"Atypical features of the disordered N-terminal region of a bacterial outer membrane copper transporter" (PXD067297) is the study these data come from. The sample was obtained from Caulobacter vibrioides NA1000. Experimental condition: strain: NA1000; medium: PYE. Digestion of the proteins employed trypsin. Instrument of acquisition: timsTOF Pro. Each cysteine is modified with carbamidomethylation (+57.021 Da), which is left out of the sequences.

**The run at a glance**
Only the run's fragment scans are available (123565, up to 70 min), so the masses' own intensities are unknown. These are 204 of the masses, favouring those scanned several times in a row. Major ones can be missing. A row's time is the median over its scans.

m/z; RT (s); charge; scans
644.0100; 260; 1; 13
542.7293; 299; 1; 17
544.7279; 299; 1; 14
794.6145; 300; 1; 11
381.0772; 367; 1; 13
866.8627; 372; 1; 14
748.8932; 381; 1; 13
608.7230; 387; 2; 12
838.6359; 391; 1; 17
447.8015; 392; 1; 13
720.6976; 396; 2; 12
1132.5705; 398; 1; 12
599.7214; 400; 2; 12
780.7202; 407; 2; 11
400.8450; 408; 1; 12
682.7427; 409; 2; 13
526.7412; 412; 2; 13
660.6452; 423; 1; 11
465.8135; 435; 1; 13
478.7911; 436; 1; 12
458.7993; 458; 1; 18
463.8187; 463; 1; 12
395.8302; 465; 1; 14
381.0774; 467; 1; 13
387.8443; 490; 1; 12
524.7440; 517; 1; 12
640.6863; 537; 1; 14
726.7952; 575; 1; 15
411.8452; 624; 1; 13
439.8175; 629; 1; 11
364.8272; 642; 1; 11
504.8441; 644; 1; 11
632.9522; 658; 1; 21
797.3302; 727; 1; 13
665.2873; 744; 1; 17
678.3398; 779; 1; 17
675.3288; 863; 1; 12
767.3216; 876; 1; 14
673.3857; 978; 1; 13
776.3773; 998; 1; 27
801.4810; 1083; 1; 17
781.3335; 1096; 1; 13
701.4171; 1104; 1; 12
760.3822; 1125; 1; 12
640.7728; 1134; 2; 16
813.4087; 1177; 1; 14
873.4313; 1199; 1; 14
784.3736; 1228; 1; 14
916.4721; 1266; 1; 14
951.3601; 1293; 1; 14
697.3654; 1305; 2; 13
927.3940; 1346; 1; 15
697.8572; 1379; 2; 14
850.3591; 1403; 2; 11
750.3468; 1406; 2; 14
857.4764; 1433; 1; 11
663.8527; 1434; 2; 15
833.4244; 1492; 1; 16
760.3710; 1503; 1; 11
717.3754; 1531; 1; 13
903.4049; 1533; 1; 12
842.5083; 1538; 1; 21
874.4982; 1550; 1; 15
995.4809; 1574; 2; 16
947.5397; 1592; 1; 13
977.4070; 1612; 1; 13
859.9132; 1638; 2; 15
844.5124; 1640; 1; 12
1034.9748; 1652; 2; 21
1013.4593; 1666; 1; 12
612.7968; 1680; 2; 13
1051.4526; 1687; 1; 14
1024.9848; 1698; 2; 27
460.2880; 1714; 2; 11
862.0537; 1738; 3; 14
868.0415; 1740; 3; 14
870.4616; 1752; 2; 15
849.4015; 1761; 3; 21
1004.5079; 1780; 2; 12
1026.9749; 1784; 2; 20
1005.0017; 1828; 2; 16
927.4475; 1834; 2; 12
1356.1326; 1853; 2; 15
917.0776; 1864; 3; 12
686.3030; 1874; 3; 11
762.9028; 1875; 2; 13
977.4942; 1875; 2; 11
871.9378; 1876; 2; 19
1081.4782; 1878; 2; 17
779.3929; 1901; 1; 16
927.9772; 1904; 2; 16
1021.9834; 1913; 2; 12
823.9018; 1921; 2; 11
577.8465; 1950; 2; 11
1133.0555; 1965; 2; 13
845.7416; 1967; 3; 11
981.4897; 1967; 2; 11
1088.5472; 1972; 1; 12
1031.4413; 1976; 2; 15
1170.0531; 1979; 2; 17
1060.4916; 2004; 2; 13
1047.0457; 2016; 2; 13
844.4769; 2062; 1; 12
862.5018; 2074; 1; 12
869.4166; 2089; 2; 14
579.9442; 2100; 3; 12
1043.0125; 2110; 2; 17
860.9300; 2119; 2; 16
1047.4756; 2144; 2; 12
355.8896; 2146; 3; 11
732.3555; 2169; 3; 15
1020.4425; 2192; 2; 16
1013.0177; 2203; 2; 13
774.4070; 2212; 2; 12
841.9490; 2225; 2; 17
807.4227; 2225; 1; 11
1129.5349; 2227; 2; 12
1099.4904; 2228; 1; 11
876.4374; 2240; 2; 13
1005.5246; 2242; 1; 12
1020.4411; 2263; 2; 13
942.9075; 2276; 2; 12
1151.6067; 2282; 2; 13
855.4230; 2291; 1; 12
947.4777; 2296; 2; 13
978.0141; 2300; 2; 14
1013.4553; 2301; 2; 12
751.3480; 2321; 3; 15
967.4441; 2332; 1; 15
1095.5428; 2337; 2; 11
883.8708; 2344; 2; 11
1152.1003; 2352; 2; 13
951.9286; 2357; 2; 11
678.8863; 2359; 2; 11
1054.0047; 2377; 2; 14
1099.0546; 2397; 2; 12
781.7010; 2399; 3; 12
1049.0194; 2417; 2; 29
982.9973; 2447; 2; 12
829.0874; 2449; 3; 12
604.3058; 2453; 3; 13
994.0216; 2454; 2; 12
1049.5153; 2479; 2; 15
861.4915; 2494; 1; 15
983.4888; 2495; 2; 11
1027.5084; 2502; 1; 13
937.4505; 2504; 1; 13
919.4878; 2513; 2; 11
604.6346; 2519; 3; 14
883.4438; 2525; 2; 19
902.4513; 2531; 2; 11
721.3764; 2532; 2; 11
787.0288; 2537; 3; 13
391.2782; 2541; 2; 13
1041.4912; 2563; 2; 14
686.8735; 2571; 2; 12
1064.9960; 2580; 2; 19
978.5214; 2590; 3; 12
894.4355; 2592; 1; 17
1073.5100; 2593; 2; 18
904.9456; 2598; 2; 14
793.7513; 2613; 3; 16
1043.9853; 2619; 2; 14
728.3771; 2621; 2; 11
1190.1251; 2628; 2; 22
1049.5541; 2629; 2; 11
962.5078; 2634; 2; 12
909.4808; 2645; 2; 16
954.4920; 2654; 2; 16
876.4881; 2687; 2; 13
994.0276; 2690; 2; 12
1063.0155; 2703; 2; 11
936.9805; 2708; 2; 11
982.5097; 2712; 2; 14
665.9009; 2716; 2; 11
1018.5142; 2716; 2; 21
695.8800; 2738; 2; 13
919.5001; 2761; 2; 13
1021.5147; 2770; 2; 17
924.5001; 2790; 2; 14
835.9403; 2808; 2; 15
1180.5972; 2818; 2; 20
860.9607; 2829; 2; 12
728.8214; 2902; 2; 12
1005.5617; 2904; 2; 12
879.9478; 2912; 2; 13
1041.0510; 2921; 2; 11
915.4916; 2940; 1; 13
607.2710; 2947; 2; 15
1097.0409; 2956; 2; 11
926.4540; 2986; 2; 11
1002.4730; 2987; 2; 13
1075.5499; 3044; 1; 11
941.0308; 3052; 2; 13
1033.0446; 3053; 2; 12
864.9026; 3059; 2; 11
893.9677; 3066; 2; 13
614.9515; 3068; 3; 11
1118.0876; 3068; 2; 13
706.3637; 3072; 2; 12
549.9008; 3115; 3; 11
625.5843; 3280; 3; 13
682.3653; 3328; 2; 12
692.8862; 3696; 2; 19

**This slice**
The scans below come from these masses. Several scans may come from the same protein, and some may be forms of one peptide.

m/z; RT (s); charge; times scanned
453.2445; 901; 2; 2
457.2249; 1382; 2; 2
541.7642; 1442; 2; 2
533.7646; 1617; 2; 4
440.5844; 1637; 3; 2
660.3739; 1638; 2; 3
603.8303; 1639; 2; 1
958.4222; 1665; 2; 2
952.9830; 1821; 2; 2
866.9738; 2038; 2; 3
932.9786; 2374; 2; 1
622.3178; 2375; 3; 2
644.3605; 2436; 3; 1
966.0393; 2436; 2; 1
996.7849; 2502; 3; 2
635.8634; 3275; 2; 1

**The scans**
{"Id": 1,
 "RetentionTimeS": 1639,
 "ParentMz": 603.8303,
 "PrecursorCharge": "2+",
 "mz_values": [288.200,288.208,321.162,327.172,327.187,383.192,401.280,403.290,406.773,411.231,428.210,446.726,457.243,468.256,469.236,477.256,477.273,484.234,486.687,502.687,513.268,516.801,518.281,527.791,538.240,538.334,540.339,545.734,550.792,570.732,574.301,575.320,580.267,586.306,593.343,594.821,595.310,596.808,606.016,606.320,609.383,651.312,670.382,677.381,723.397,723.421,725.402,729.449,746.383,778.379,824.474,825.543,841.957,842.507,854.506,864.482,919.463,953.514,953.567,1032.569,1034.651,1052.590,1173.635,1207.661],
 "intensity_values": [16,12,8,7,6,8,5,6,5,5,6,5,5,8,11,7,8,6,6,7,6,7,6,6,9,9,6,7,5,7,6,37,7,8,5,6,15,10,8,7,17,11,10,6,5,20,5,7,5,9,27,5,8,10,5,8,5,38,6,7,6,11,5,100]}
Assignment: GPVETNAHLLR
Probability: 0.99
Source protein: Glyceraldehyde 3-phosphate dehydrogenase (CCNA_03358, A0A0H3CEP3)
Annotation: y2 at 288.200, b4 at 383.192, y3 at 401.280, y8-H2O++ at 468.256, y8++ at 477.256, b5 at 484.234, y9-NH3++ at 518.281, y10++ at 575.320, b6-H2O at 580.267, prec-H2O++ at 594.821, prec-NH3++ at 595.310, y5 at 609.383, b7-H2O at 651.312, y6 at 723.421, y7 at 824.474, b9 at 919.463, y8 at 953.514, y9 at 1052.590

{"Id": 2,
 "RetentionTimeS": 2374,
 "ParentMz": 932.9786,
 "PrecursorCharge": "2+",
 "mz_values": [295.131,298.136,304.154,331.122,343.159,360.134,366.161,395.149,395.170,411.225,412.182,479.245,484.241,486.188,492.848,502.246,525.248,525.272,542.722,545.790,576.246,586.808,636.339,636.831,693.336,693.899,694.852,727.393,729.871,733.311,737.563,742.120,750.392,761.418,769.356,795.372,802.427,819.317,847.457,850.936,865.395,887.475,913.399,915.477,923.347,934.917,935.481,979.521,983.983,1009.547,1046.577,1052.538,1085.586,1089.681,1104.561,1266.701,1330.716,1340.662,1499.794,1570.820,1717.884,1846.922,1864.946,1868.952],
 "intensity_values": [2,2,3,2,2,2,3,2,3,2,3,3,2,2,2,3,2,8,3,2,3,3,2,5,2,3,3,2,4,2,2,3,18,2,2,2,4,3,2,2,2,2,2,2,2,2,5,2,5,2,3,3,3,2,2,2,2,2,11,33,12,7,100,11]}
Assignment: NPAELPHKDLGVDIAFE
Probability: 0.99
Source protein: Glyceraldehyde 3-phosphate dehydrogenase (CCNA_03358, A0A0H3CEP3)
Annotation: y2 at 295.131, y3 at 366.161, b4-NH3 at 395.149, int. PAEL at 411.225, b4 at 412.182, y4 at 479.245, b5 at 525.272, b11++ at 586.808, b12++ at 636.339, y6 at 693.336, y13++ at 727.393, b14++ at 750.392, b16-NH3++ at 850.936, b8 at 887.475, y12 at 1340.662, b14 at 1499.794, b15 at 1570.820, b16 at 1717.884, prec at 1864.946

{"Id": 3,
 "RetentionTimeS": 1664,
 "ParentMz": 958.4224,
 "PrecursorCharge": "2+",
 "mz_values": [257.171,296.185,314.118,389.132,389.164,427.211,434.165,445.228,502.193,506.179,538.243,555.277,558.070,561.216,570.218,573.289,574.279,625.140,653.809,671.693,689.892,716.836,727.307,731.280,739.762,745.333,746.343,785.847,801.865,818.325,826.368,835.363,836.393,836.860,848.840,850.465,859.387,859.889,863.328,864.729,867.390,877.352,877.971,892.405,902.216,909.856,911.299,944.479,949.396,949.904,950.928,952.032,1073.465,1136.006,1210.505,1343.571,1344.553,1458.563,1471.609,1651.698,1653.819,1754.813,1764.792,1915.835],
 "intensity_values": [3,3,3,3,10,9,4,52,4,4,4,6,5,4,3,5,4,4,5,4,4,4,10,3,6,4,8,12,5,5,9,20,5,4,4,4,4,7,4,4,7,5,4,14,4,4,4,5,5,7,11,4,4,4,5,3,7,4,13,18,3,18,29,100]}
Assignment: GYM[Oxidation]TTIHSYTGDQPTLD
Probability: 0.75
Source protein: Glyceraldehyde 3-phosphate dehydrogenase (CCNA_03358, A0A0H3CEP3), if the peptide is right
Annotation: y4-H2O at 427.211, y4 at 445.228, y5-H2O at 555.277, b5 at 570.218, y5 at 573.289, b13-H2O++ at 727.307, y7 at 745.333, b15-H2O++ at 826.368, b15++ at 835.363, prec-NH3++ at 949.904, b11-H2O at 1210.505, b12 at 1343.571, b13 at 1471.609, b15-H2O at 1651.698, b16-H2O at 1764.792, prec at 1915.835

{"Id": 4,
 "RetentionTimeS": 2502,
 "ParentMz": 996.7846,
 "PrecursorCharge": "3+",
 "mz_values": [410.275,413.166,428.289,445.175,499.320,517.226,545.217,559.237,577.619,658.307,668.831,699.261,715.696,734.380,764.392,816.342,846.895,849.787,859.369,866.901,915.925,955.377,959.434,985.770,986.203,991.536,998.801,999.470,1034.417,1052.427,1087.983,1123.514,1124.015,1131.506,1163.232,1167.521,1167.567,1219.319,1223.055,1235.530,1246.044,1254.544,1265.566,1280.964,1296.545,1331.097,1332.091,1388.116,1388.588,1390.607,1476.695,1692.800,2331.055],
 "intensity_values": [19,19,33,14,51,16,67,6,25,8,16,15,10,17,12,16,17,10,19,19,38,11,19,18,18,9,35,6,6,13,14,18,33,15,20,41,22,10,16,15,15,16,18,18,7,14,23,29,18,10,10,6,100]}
Assignment: VNDDTLSADDLVVSNGSCTTNCLAPIAK, carrying a potassium ion in place of a proton (+37.956 Da) at an undetermined site
Probability: 0.40
Source protein: Glyceraldehyde 3-phosphate dehydrogenase (CCNA_03358, A0A0H3CEP3), if the peptide is right
Annotation: y4-H2O at 410.275, y4 at 428.289, y5 at 499.320, a5 at 517.226, b5 at 545.217, b6 at 658.307, y16++ at 846.895, b12 at 1296.545, y26++ at 1388.116, y16 at 1692.800, y22 at 2331.055

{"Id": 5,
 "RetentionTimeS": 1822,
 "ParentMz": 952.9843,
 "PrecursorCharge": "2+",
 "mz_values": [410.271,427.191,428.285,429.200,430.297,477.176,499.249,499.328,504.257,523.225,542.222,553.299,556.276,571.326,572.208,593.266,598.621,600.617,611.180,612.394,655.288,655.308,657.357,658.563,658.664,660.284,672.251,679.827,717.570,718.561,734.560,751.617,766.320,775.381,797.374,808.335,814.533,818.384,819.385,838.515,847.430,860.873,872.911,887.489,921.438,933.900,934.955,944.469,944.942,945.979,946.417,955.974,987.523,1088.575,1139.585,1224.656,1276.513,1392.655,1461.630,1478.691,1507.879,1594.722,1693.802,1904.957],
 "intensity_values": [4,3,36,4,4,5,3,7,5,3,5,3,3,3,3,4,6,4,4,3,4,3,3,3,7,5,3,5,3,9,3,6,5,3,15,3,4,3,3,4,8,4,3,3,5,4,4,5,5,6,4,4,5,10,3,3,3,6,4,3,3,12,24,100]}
Assignment: LVVSNGSCTTNCLAPIAK
Probability: 0.90
Source protein: Glyceraldehyde 3-phosphate dehydrogenase (CCNA_03358, A0A0H3CEP3)
Annotation: y4 at 428.285, int. CTTN at 477.176, y5 at 499.328, b6-NH3 at 553.299, b7 at 657.357, y15++ at 797.374, prec-NH3++ at 944.469, y9 at 987.523, y10 at 1088.575, b12-NH3 at 1276.513, y13 at 1392.655, prec at 1904.957

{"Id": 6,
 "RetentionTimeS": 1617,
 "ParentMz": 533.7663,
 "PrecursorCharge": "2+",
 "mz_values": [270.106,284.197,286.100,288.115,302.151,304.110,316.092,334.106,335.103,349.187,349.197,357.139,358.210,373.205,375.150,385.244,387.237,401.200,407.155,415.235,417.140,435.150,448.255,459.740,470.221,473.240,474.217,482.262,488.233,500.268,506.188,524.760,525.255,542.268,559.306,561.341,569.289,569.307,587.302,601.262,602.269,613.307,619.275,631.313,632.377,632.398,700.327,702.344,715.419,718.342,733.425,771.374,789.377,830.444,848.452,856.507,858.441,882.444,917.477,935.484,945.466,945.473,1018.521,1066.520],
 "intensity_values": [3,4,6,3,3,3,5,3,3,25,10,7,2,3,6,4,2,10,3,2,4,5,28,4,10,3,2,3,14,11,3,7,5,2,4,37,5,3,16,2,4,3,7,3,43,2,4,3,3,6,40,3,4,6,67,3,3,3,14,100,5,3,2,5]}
Assignment: MSDTALVMAK
Probability: 0.99
Source protein: Glyceraldehyde 3-phosphate dehydrogenase (CCNA_03358, A0A0H3CEP3)
Annotation: int. DTA-H2O at 270.106, int. ALV at 284.197, int. SDT-H2O at 286.100, int. DTA at 288.115, int. VMA at 302.151, int. SDT at 304.110, b3-H2O at 316.092, b3 at 334.106, y3 at 349.187, y7-H2O++ at 358.210, int. SDTA at 375.150, int. TALV at 385.244, int. DTAL at 401.200, a4 at 407.155, int. ALVM at 415.235, b4-H2O at 417.140, b4 at 435.150, y4 at 448.255, b5 at 506.188, prec-H2O++ at 524.760, prec-NH3++ at 525.255, y5 at 561.341, b6-H2O at 601.262, b6 at 619.275, y6 at 632.377, b7-H2O at 700.327, y7-H2O at 715.419, b7 at 718.342, y7 at 733.425, y8-H2O at 830.444, y8 at 848.452, y9-H2O at 917.477, y9 at 935.484, prec at 1066.520

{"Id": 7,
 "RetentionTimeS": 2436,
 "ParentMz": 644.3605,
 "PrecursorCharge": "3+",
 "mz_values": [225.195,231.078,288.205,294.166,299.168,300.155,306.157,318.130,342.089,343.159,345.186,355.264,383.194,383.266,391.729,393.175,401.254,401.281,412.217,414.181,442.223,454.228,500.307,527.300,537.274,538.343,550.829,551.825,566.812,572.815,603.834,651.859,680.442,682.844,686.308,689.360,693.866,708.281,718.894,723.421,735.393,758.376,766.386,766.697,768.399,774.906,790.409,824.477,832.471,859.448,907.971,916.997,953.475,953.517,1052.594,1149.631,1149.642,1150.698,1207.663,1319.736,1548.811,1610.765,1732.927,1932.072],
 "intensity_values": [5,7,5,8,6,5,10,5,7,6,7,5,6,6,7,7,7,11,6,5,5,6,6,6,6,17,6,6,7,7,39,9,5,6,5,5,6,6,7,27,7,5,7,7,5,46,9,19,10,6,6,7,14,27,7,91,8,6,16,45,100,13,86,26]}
Relative to scan 1, the neutral mass is about 724.41 Da heavier. Recurring here: scan 1's y2, y3, y6, y7, y8 and y9.
Assignment: VVAINDLGPVETNAHLLR
Probability: 0.99
Source protein: Glyceraldehyde 3-phosphate dehydrogenase (CCNA_03358, A0A0H3CEP3)
Annotation: y2 at 288.205, int. IND at 343.159, int. DLGP at 383.194, b4 at 383.266, y3 at 401.281, y4 at 538.343, y10-NH3++ at 566.812, y11++ at 603.834, y12-NH3++ at 651.859, y6 at 723.421, y14-NH3++ at 766.386, y14++ at 774.906, y7 at 824.477, y8 at 953.517, y9 at 1052.594, y10 at 1149.642, y12 at 1319.736, y14 at 1548.811, y16 at 1732.927

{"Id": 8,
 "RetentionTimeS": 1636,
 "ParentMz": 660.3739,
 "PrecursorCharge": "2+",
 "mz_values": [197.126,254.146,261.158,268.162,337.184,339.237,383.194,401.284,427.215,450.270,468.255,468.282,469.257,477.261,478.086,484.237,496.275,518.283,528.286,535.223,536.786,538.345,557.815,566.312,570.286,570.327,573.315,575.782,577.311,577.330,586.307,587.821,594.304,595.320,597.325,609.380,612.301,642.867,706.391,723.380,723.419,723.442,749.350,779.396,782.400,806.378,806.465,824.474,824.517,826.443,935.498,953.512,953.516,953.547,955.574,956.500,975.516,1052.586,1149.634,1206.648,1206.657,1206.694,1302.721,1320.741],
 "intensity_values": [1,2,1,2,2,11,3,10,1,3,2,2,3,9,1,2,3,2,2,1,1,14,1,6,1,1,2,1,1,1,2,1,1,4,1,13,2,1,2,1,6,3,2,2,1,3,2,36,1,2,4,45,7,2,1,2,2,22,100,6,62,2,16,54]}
Relative to scan 1, this peptide measures about 113.09 Da heavier. Shared peaks include that scan's y3, y5, y6, y7, y8, y8++ and y9. Shifted by that mass: that scan's b4 to 496.275 (b5 here), b5 to 597.325 (b6 here).
Assignment: LGPVETNAHLLR
Probability: 0.99
Source protein: Glyceraldehyde 3-phosphate dehydrogenase (CCNA_03358, A0A0H3CEP3)
Annotation: int. PV at 197.126, b3 at 268.162, int. GPVE at 383.194, y3 at 401.284, int. PVET at 427.215, y8-H2O++ at 468.255, a5 at 468.282, y8++ at 477.261, b5 at 496.275, y9-NH3++ at 518.283, y4 at 538.345, y10-H2O++ at 566.312, b11++ at 573.315, y11-NH3++ at 595.320, b6 at 597.325, y5 at 609.380, int. PVETNA at 612.301, y6-NH3 at 706.391, y6 at 723.419, b8 at 782.400, y7-H2O at 806.465, y7 at 824.474, y8-H2O at 935.498, y8 at 953.516, y9 at 1052.586, y10 at 1149.634, y11 at 1206.657

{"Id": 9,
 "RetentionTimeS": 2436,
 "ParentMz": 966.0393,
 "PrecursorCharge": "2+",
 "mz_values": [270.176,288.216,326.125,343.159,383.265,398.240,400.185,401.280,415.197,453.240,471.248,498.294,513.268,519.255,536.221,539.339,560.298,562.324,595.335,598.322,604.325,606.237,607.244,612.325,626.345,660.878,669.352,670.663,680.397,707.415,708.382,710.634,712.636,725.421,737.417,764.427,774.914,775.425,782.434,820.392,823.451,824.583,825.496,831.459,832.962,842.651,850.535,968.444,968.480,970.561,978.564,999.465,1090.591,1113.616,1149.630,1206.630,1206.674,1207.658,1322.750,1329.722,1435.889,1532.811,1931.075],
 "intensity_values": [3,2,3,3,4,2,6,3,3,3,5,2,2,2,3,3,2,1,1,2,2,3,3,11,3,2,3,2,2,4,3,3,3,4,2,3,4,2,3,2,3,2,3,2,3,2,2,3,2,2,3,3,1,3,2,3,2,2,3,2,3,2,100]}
The same neutral mass as scan 7, in a different charge state and at about the same time. Recurring here: that scan's b4, y3, y10 and y14++.
Assignment: VVAINDLGPVETNAHLLR
Probability: 0.85
Source protein: Glyceraldehyde 3-phosphate dehydrogenase (CCNA_03358, A0A0H3CEP3)
Annotation: b3 at 270.176, b4 at 383.265, y3 at 401.280, b6 at 612.325, b7-H2O at 707.415, b7-NH3 at 708.382, b7 at 725.421, b8-H2O at 764.427, y14++ at 774.914, b8 at 782.434, y15++ at 831.459, b10 at 978.564, b11-NH3 at 1090.591, y10 at 1149.630, y11 at 1206.674, prec at 1931.075

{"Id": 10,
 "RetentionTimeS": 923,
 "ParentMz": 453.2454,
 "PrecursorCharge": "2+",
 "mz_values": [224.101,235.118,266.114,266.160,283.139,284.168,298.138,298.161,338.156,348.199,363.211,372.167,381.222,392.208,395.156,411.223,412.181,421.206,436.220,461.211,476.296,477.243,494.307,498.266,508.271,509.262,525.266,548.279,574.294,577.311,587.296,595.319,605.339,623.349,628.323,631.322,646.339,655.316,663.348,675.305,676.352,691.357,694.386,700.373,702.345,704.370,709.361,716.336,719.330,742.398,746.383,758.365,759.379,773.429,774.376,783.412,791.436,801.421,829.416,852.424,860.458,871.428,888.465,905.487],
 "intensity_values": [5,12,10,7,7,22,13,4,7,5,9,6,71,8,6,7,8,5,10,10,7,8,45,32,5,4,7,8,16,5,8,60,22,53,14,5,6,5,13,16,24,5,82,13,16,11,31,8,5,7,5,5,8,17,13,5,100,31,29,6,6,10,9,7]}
Assignment: NPAELPHK
Probability: 0.99
Source protein: Glyceraldehyde 3-phosphate dehydrogenase (CCNA_03358, A0A0H3CEP3)
Annotation: int. PH at 235.118, b3-NH3 at 266.114, y2-H2O at 266.160, b3 at 283.139, y2 at 284.168, int. PAE at 298.138, int. LPH at 348.199, y3-H2O at 363.211, y3 at 381.222, b4-NH3 at 395.156, int. PAEL at 411.223, b4 at 412.181, y4-H2O at 476.296, int. ELPH at 477.243, y4 at 494.307, int. PAELP at 508.271, b5 at 525.266, y5-H2O at 605.339, y5 at 623.349, y6 at 694.386, b7 at 759.379, y7-H2O at 773.429, y7 at 791.436

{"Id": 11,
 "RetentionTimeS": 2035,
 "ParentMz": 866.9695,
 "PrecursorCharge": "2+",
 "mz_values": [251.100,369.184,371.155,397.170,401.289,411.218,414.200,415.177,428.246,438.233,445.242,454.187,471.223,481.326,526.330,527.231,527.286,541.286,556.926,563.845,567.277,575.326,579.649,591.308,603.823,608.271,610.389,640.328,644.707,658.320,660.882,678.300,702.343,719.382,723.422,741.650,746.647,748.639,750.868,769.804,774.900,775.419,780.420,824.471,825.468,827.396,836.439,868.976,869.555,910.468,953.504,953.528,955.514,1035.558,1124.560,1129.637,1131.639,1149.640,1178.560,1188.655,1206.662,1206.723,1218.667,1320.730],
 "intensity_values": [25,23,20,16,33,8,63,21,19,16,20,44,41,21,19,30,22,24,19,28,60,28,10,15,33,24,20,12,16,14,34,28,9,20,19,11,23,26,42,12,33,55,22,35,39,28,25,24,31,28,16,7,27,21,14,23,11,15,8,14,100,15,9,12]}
Compared with scan 7, this peptide measures about 198.14 Da lighter. The peaks in common include that scan's y3, y6, y7, y8, y10, y11++ and y14++.
Assignment: AINDLGPVETNAHLLR
Probability: 0.99
Source protein: Glyceraldehyde 3-phosphate dehydrogenase (CCNA_03358, A0A0H3CEP3)
Annotation: b4-NH3 at 397.170, y3 at 401.289, b4 at 414.200, b5 at 527.286, b6-NH3 at 567.277, y10++ at 575.326, y11++ at 603.823, b13-NH3++ at 658.320, y6 at 723.422, y14++ at 774.900, b8 at 780.420, y7 at 824.471, y8 at 953.528, y9-NH3 at 1035.558, b11 at 1124.560, y10-H2O at 1131.639, y10 at 1149.640, b12-NH3 at 1178.560, y11-H2O at 1188.655, y11 at 1206.662

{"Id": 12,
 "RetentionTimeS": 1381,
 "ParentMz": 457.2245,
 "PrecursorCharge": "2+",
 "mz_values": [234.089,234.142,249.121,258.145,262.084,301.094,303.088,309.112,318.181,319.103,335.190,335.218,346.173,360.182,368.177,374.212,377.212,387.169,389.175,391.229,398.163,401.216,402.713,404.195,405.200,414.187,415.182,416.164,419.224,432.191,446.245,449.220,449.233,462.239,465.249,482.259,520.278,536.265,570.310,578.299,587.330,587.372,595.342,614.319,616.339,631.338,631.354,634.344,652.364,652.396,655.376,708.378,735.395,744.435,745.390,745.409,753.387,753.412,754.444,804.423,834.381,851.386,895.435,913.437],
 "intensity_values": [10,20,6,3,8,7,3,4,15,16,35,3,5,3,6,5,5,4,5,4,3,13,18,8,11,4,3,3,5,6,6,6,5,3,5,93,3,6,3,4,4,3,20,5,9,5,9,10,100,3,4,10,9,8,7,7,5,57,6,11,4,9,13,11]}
Assignment: CTGIFTSK
Probability: 0.99
Source protein: Glyceraldehyde 3-phosphate dehydrogenase (CCNA_03358, A0A0H3CEP3)
Annotation: a2 at 234.089, y2 at 234.142, int. FT at 249.121, b2 at 262.084, b3-H2O at 301.094, int. GIF at 318.181, b3 at 319.103, y3 at 335.190, y7++ at 377.212, a4 at 404.195, int. TGIF at 419.224, b4 at 432.191, y4 at 482.259, y5 at 595.342, y6-H2O at 634.344, y6 at 652.364, y7-H2O at 735.395, y7 at 753.412, prec at 913.437

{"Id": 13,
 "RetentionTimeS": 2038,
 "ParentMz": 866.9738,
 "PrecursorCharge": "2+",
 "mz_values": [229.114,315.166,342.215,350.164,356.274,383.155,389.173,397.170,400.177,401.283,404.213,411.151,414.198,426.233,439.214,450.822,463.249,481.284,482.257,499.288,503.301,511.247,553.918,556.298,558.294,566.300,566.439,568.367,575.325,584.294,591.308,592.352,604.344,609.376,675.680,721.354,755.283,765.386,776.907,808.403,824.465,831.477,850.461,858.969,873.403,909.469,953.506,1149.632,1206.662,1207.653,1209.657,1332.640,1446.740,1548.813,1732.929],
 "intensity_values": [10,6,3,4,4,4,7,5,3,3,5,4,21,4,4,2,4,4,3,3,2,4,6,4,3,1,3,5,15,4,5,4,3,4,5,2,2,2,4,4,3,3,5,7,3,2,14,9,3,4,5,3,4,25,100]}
Same precursor as scan 11 and at about the same time. The peaks in common include that scan's b4, y3, y7, y8, y10, y10++ and y11.
Assignment: AINDLGPVETNAHLLR
Probability: 0.99
Source protein: Glyceraldehyde 3-phosphate dehydrogenase (CCNA_03358, A0A0H3CEP3)
Annotation: b4-NH3 at 397.170, int. NDLG at 400.177, y3 at 401.283, b4 at 414.198, b6-H2O at 566.300, y10++ at 575.325, b6 at 584.294, y5-NH3 at 592.352, y5 at 609.376, y7 at 824.465, b9 at 909.469, y8 at 953.506, y10 at 1149.632, y11 at 1206.662, b13 at 1332.640, y14 at 1548.813, prec at 1732.929

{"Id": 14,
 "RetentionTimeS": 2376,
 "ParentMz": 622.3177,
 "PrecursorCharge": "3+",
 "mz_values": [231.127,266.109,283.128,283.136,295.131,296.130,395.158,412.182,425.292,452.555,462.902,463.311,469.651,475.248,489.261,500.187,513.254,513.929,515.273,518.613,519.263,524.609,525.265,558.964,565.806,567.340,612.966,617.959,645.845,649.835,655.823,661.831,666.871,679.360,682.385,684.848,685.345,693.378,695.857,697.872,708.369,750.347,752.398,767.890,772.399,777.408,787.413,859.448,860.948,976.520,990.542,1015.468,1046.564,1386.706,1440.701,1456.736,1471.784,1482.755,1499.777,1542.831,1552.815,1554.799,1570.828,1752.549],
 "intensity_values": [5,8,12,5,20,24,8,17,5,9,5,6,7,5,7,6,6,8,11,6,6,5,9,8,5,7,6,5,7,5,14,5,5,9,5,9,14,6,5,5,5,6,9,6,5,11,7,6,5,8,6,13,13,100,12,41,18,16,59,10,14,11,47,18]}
The same neutral mass as scan 2, in a different charge state and at about the same time. Shared peaks include scan 2's b4, b5, b14, b15 and y2.
Assignment: NPAELPHKDLGVDIAFE
Probability: 0.65
Source protein: Glyceraldehyde 3-phosphate dehydrogenase (CCNA_03358, A0A0H3CEP3), if the peptide is right
Annotation: b3-NH3 at 266.109, b3 at 283.136, y2 at 295.131, b4-NH3 at 395.158, b4 at 412.182, b5 at 525.265, y12-H2O++ at 661.831, b13-H2O++ at 684.848, b13-NH3++ at 685.345, b15-NH3++ at 777.408, b16++ at 859.448, b13 at 1386.706, a14 at 1471.784, b14-NH3 at 1482.755, b14 at 1499.777, a15 at 1542.831, b15-H2O at 1552.815, b15 at 1570.828

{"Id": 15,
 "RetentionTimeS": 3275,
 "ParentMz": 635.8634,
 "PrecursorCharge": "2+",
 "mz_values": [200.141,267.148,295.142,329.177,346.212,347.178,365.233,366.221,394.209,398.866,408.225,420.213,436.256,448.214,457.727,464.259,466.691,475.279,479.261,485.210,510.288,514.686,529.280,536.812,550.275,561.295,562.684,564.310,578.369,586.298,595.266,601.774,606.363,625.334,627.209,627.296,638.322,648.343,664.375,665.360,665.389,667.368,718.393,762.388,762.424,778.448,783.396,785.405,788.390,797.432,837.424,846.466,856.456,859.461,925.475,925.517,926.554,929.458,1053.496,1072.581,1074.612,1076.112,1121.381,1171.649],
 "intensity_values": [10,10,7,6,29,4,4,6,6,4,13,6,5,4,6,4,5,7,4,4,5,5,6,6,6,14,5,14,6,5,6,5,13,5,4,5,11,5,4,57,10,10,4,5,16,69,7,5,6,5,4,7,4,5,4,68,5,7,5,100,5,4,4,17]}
Assignment: VVFFLTQAFAK
Probability: 0.99
Source protein: 2-dehydro-3-deoxy-D-gluconate 5-dehydrogenase (CCNA_01559, A0A0H3C8A2)
Annotation: int. FF-CO at 267.148, int. FF at 295.142, b3 at 346.212, int. VFF at 394.209, int. FFL at 408.225, y4 at 436.256, y5 at 564.310, a5 at 578.369, b5 at 606.363, y6-NH3 at 648.343, y6 at 665.360, y7 at 778.448, y8 at 925.517, y9 at 1072.581, y10 at 1171.649

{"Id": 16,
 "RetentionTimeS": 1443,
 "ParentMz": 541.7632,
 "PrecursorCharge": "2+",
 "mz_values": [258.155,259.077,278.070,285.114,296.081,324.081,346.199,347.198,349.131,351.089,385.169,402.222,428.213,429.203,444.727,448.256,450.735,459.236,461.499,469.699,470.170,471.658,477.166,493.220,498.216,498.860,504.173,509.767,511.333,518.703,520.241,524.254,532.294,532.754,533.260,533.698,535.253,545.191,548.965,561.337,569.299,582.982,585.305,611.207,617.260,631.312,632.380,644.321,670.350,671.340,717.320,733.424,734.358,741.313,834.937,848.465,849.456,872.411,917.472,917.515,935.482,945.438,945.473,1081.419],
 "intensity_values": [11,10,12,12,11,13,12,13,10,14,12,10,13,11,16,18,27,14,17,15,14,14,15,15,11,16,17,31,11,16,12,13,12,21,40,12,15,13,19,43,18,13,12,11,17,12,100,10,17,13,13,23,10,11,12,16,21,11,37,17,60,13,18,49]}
Compared with scan 6, the neutral mass is about 15.99 Da heavier. Recurring here: scan 6's y4, y5, y6, y7, y8 and y9.
Assignment: M[Oxidation]SDTALVMAK
Probability: 0.99
Source protein: Glyceraldehyde 3-phosphate dehydrogenase (CCNA_03358, A0A0H3CEP3)
Annotation: y4 at 448.256, y9-H2O++ at 459.236, b5-H2O at 504.173, prec-CH4SO++ at 509.767, prec-H2O++ at 532.754, prec-NH3++ at 533.260, y5 at 561.337, b6-H2O at 617.260, y6 at 632.380, y7 at 733.424, y8 at 848.465, b9-CH4SO at 872.411, y9-H2O at 917.472, y9 at 935.482

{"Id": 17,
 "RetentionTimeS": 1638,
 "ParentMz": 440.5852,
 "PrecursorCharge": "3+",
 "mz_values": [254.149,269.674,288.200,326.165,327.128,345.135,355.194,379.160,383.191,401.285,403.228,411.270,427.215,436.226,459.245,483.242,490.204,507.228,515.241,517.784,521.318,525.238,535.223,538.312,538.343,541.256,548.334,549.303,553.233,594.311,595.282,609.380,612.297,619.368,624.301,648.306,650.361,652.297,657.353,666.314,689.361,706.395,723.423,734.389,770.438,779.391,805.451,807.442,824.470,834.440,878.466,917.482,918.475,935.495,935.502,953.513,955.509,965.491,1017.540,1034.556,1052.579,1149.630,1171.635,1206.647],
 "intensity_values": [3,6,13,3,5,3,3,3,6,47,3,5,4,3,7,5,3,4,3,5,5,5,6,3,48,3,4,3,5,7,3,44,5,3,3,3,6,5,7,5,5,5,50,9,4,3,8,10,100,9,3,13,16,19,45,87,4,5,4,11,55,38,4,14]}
Same neutral mass as scan 8, at another charge and at about the same time. Recurring here: that scan's y4, y5, y6, y7, y8, y9, y10 and y11.
Assignment: LGPVETNAHLLR
Probability: 0.99
Source protein: Glyceraldehyde 3-phosphate dehydrogenase (CCNA_03358, A0A0H3CEP3)
Annotation: int. GPV at 254.149, y4++ at 269.674, y2 at 288.200, int. GPVE at 383.191, y3 at 401.285, int. PVET at 427.215, int. NAHL at 436.226, y9-H2O++ at 517.784, y4-NH3 at 521.318, y4 at 538.343, int. PVETN at 541.256, y5 at 609.380, int. PVETNA at 612.297, y6-NH3 at 706.395, y6 at 723.423, y7-NH3 at 807.442, y7 at 824.470, y8-H2O at 935.502, y8 at 953.513, y9 at 1052.579, y10 at 1149.630, y11 at 1206.647

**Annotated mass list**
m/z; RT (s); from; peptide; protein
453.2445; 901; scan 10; NPAELPHK; Glyceraldehyde 3-phosphate dehydrogenase (A0A0H3CEP3)
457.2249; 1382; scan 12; CTGIFTSK; Glyceraldehyde 3-phosphate dehydrogenase (A0A0H3CEP3)
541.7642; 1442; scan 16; M[Oxidation]SDTALVMAK; Glyceraldehyde 3-phosphate dehydrogenase (A0A0H3CEP3)
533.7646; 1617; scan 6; MSDTALVMAK; Glyceraldehyde 3-phosphate dehydrogenase (A0A0H3CEP3)
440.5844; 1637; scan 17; LGPVETNAHLLR; Glyceraldehyde 3-phosphate dehydrogenase (A0A0H3CEP3)
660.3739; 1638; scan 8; LGPVETNAHLLR; Glyceraldehyde 3-phosphate dehydrogenase (A0A0H3CEP3)
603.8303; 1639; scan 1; GPVETNAHLLR; Glyceraldehyde 3-phosphate dehydrogenase (A0A0H3CEP3)
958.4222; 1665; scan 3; GYM[Oxidation]TTIHSYTGDQPTLD (uncertain); Glyceraldehyde 3-phosphate dehydrogenase (A0A0H3CEP3), if the peptide is right
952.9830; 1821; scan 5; LVVSNGSCTTNCLAPIAK; Glyceraldehyde 3-phosphate dehydrogenase (A0A0H3CEP3)
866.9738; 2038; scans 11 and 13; AINDLGPVETNAHLLR; Glyceraldehyde 3-phosphate dehydrogenase (A0A0H3CEP3)
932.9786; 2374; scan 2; NPAELPHKDLGVDIAFE; Glyceraldehyde 3-phosphate dehydrogenase (A0A0H3CEP3)
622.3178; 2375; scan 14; NPAELPHKDLGVDIAFE (uncertain); Glyceraldehyde 3-phosphate dehydrogenase (A0A0H3CEP3), if the peptide is right
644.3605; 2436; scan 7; VVAINDLGPVETNAHLLR; Glyceraldehyde 3-phosphate dehydrogenase (A0A0H3CEP3)
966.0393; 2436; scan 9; VVAINDLGPVETNAHLLR; Glyceraldehyde 3-phosphate dehydrogenase (A0A0H3CEP3)
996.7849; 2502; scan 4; VNDDTLSADDLVVSNGSCTTNCLAPIAK and a potassium ion in place of a proton (+37.956 Da), position not fixed by the fragments (only a guess); Glyceraldehyde 3-phosphate dehydrogenase (A0A0H3CEP3), if the peptide is right
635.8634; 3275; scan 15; VVFFLTQAFAK; 2-dehydro-3-deoxy-D-gluconate 5-dehydrogenase (A0A0H3C8A2)

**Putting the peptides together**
- Scans 1, 2, 5, 6, 7, 8, 9, 10, 11, 12, 13, 16 and 17: 9 peptides of Glyceraldehyde 3-phosphate dehydrogenase (CCNA_03358, A0A0H3CEP3). These scans cover residues 31-48, 81-105, 146-163 and 324-333 of its 335 residues. Scans 3, 4 and 14 may belong here too.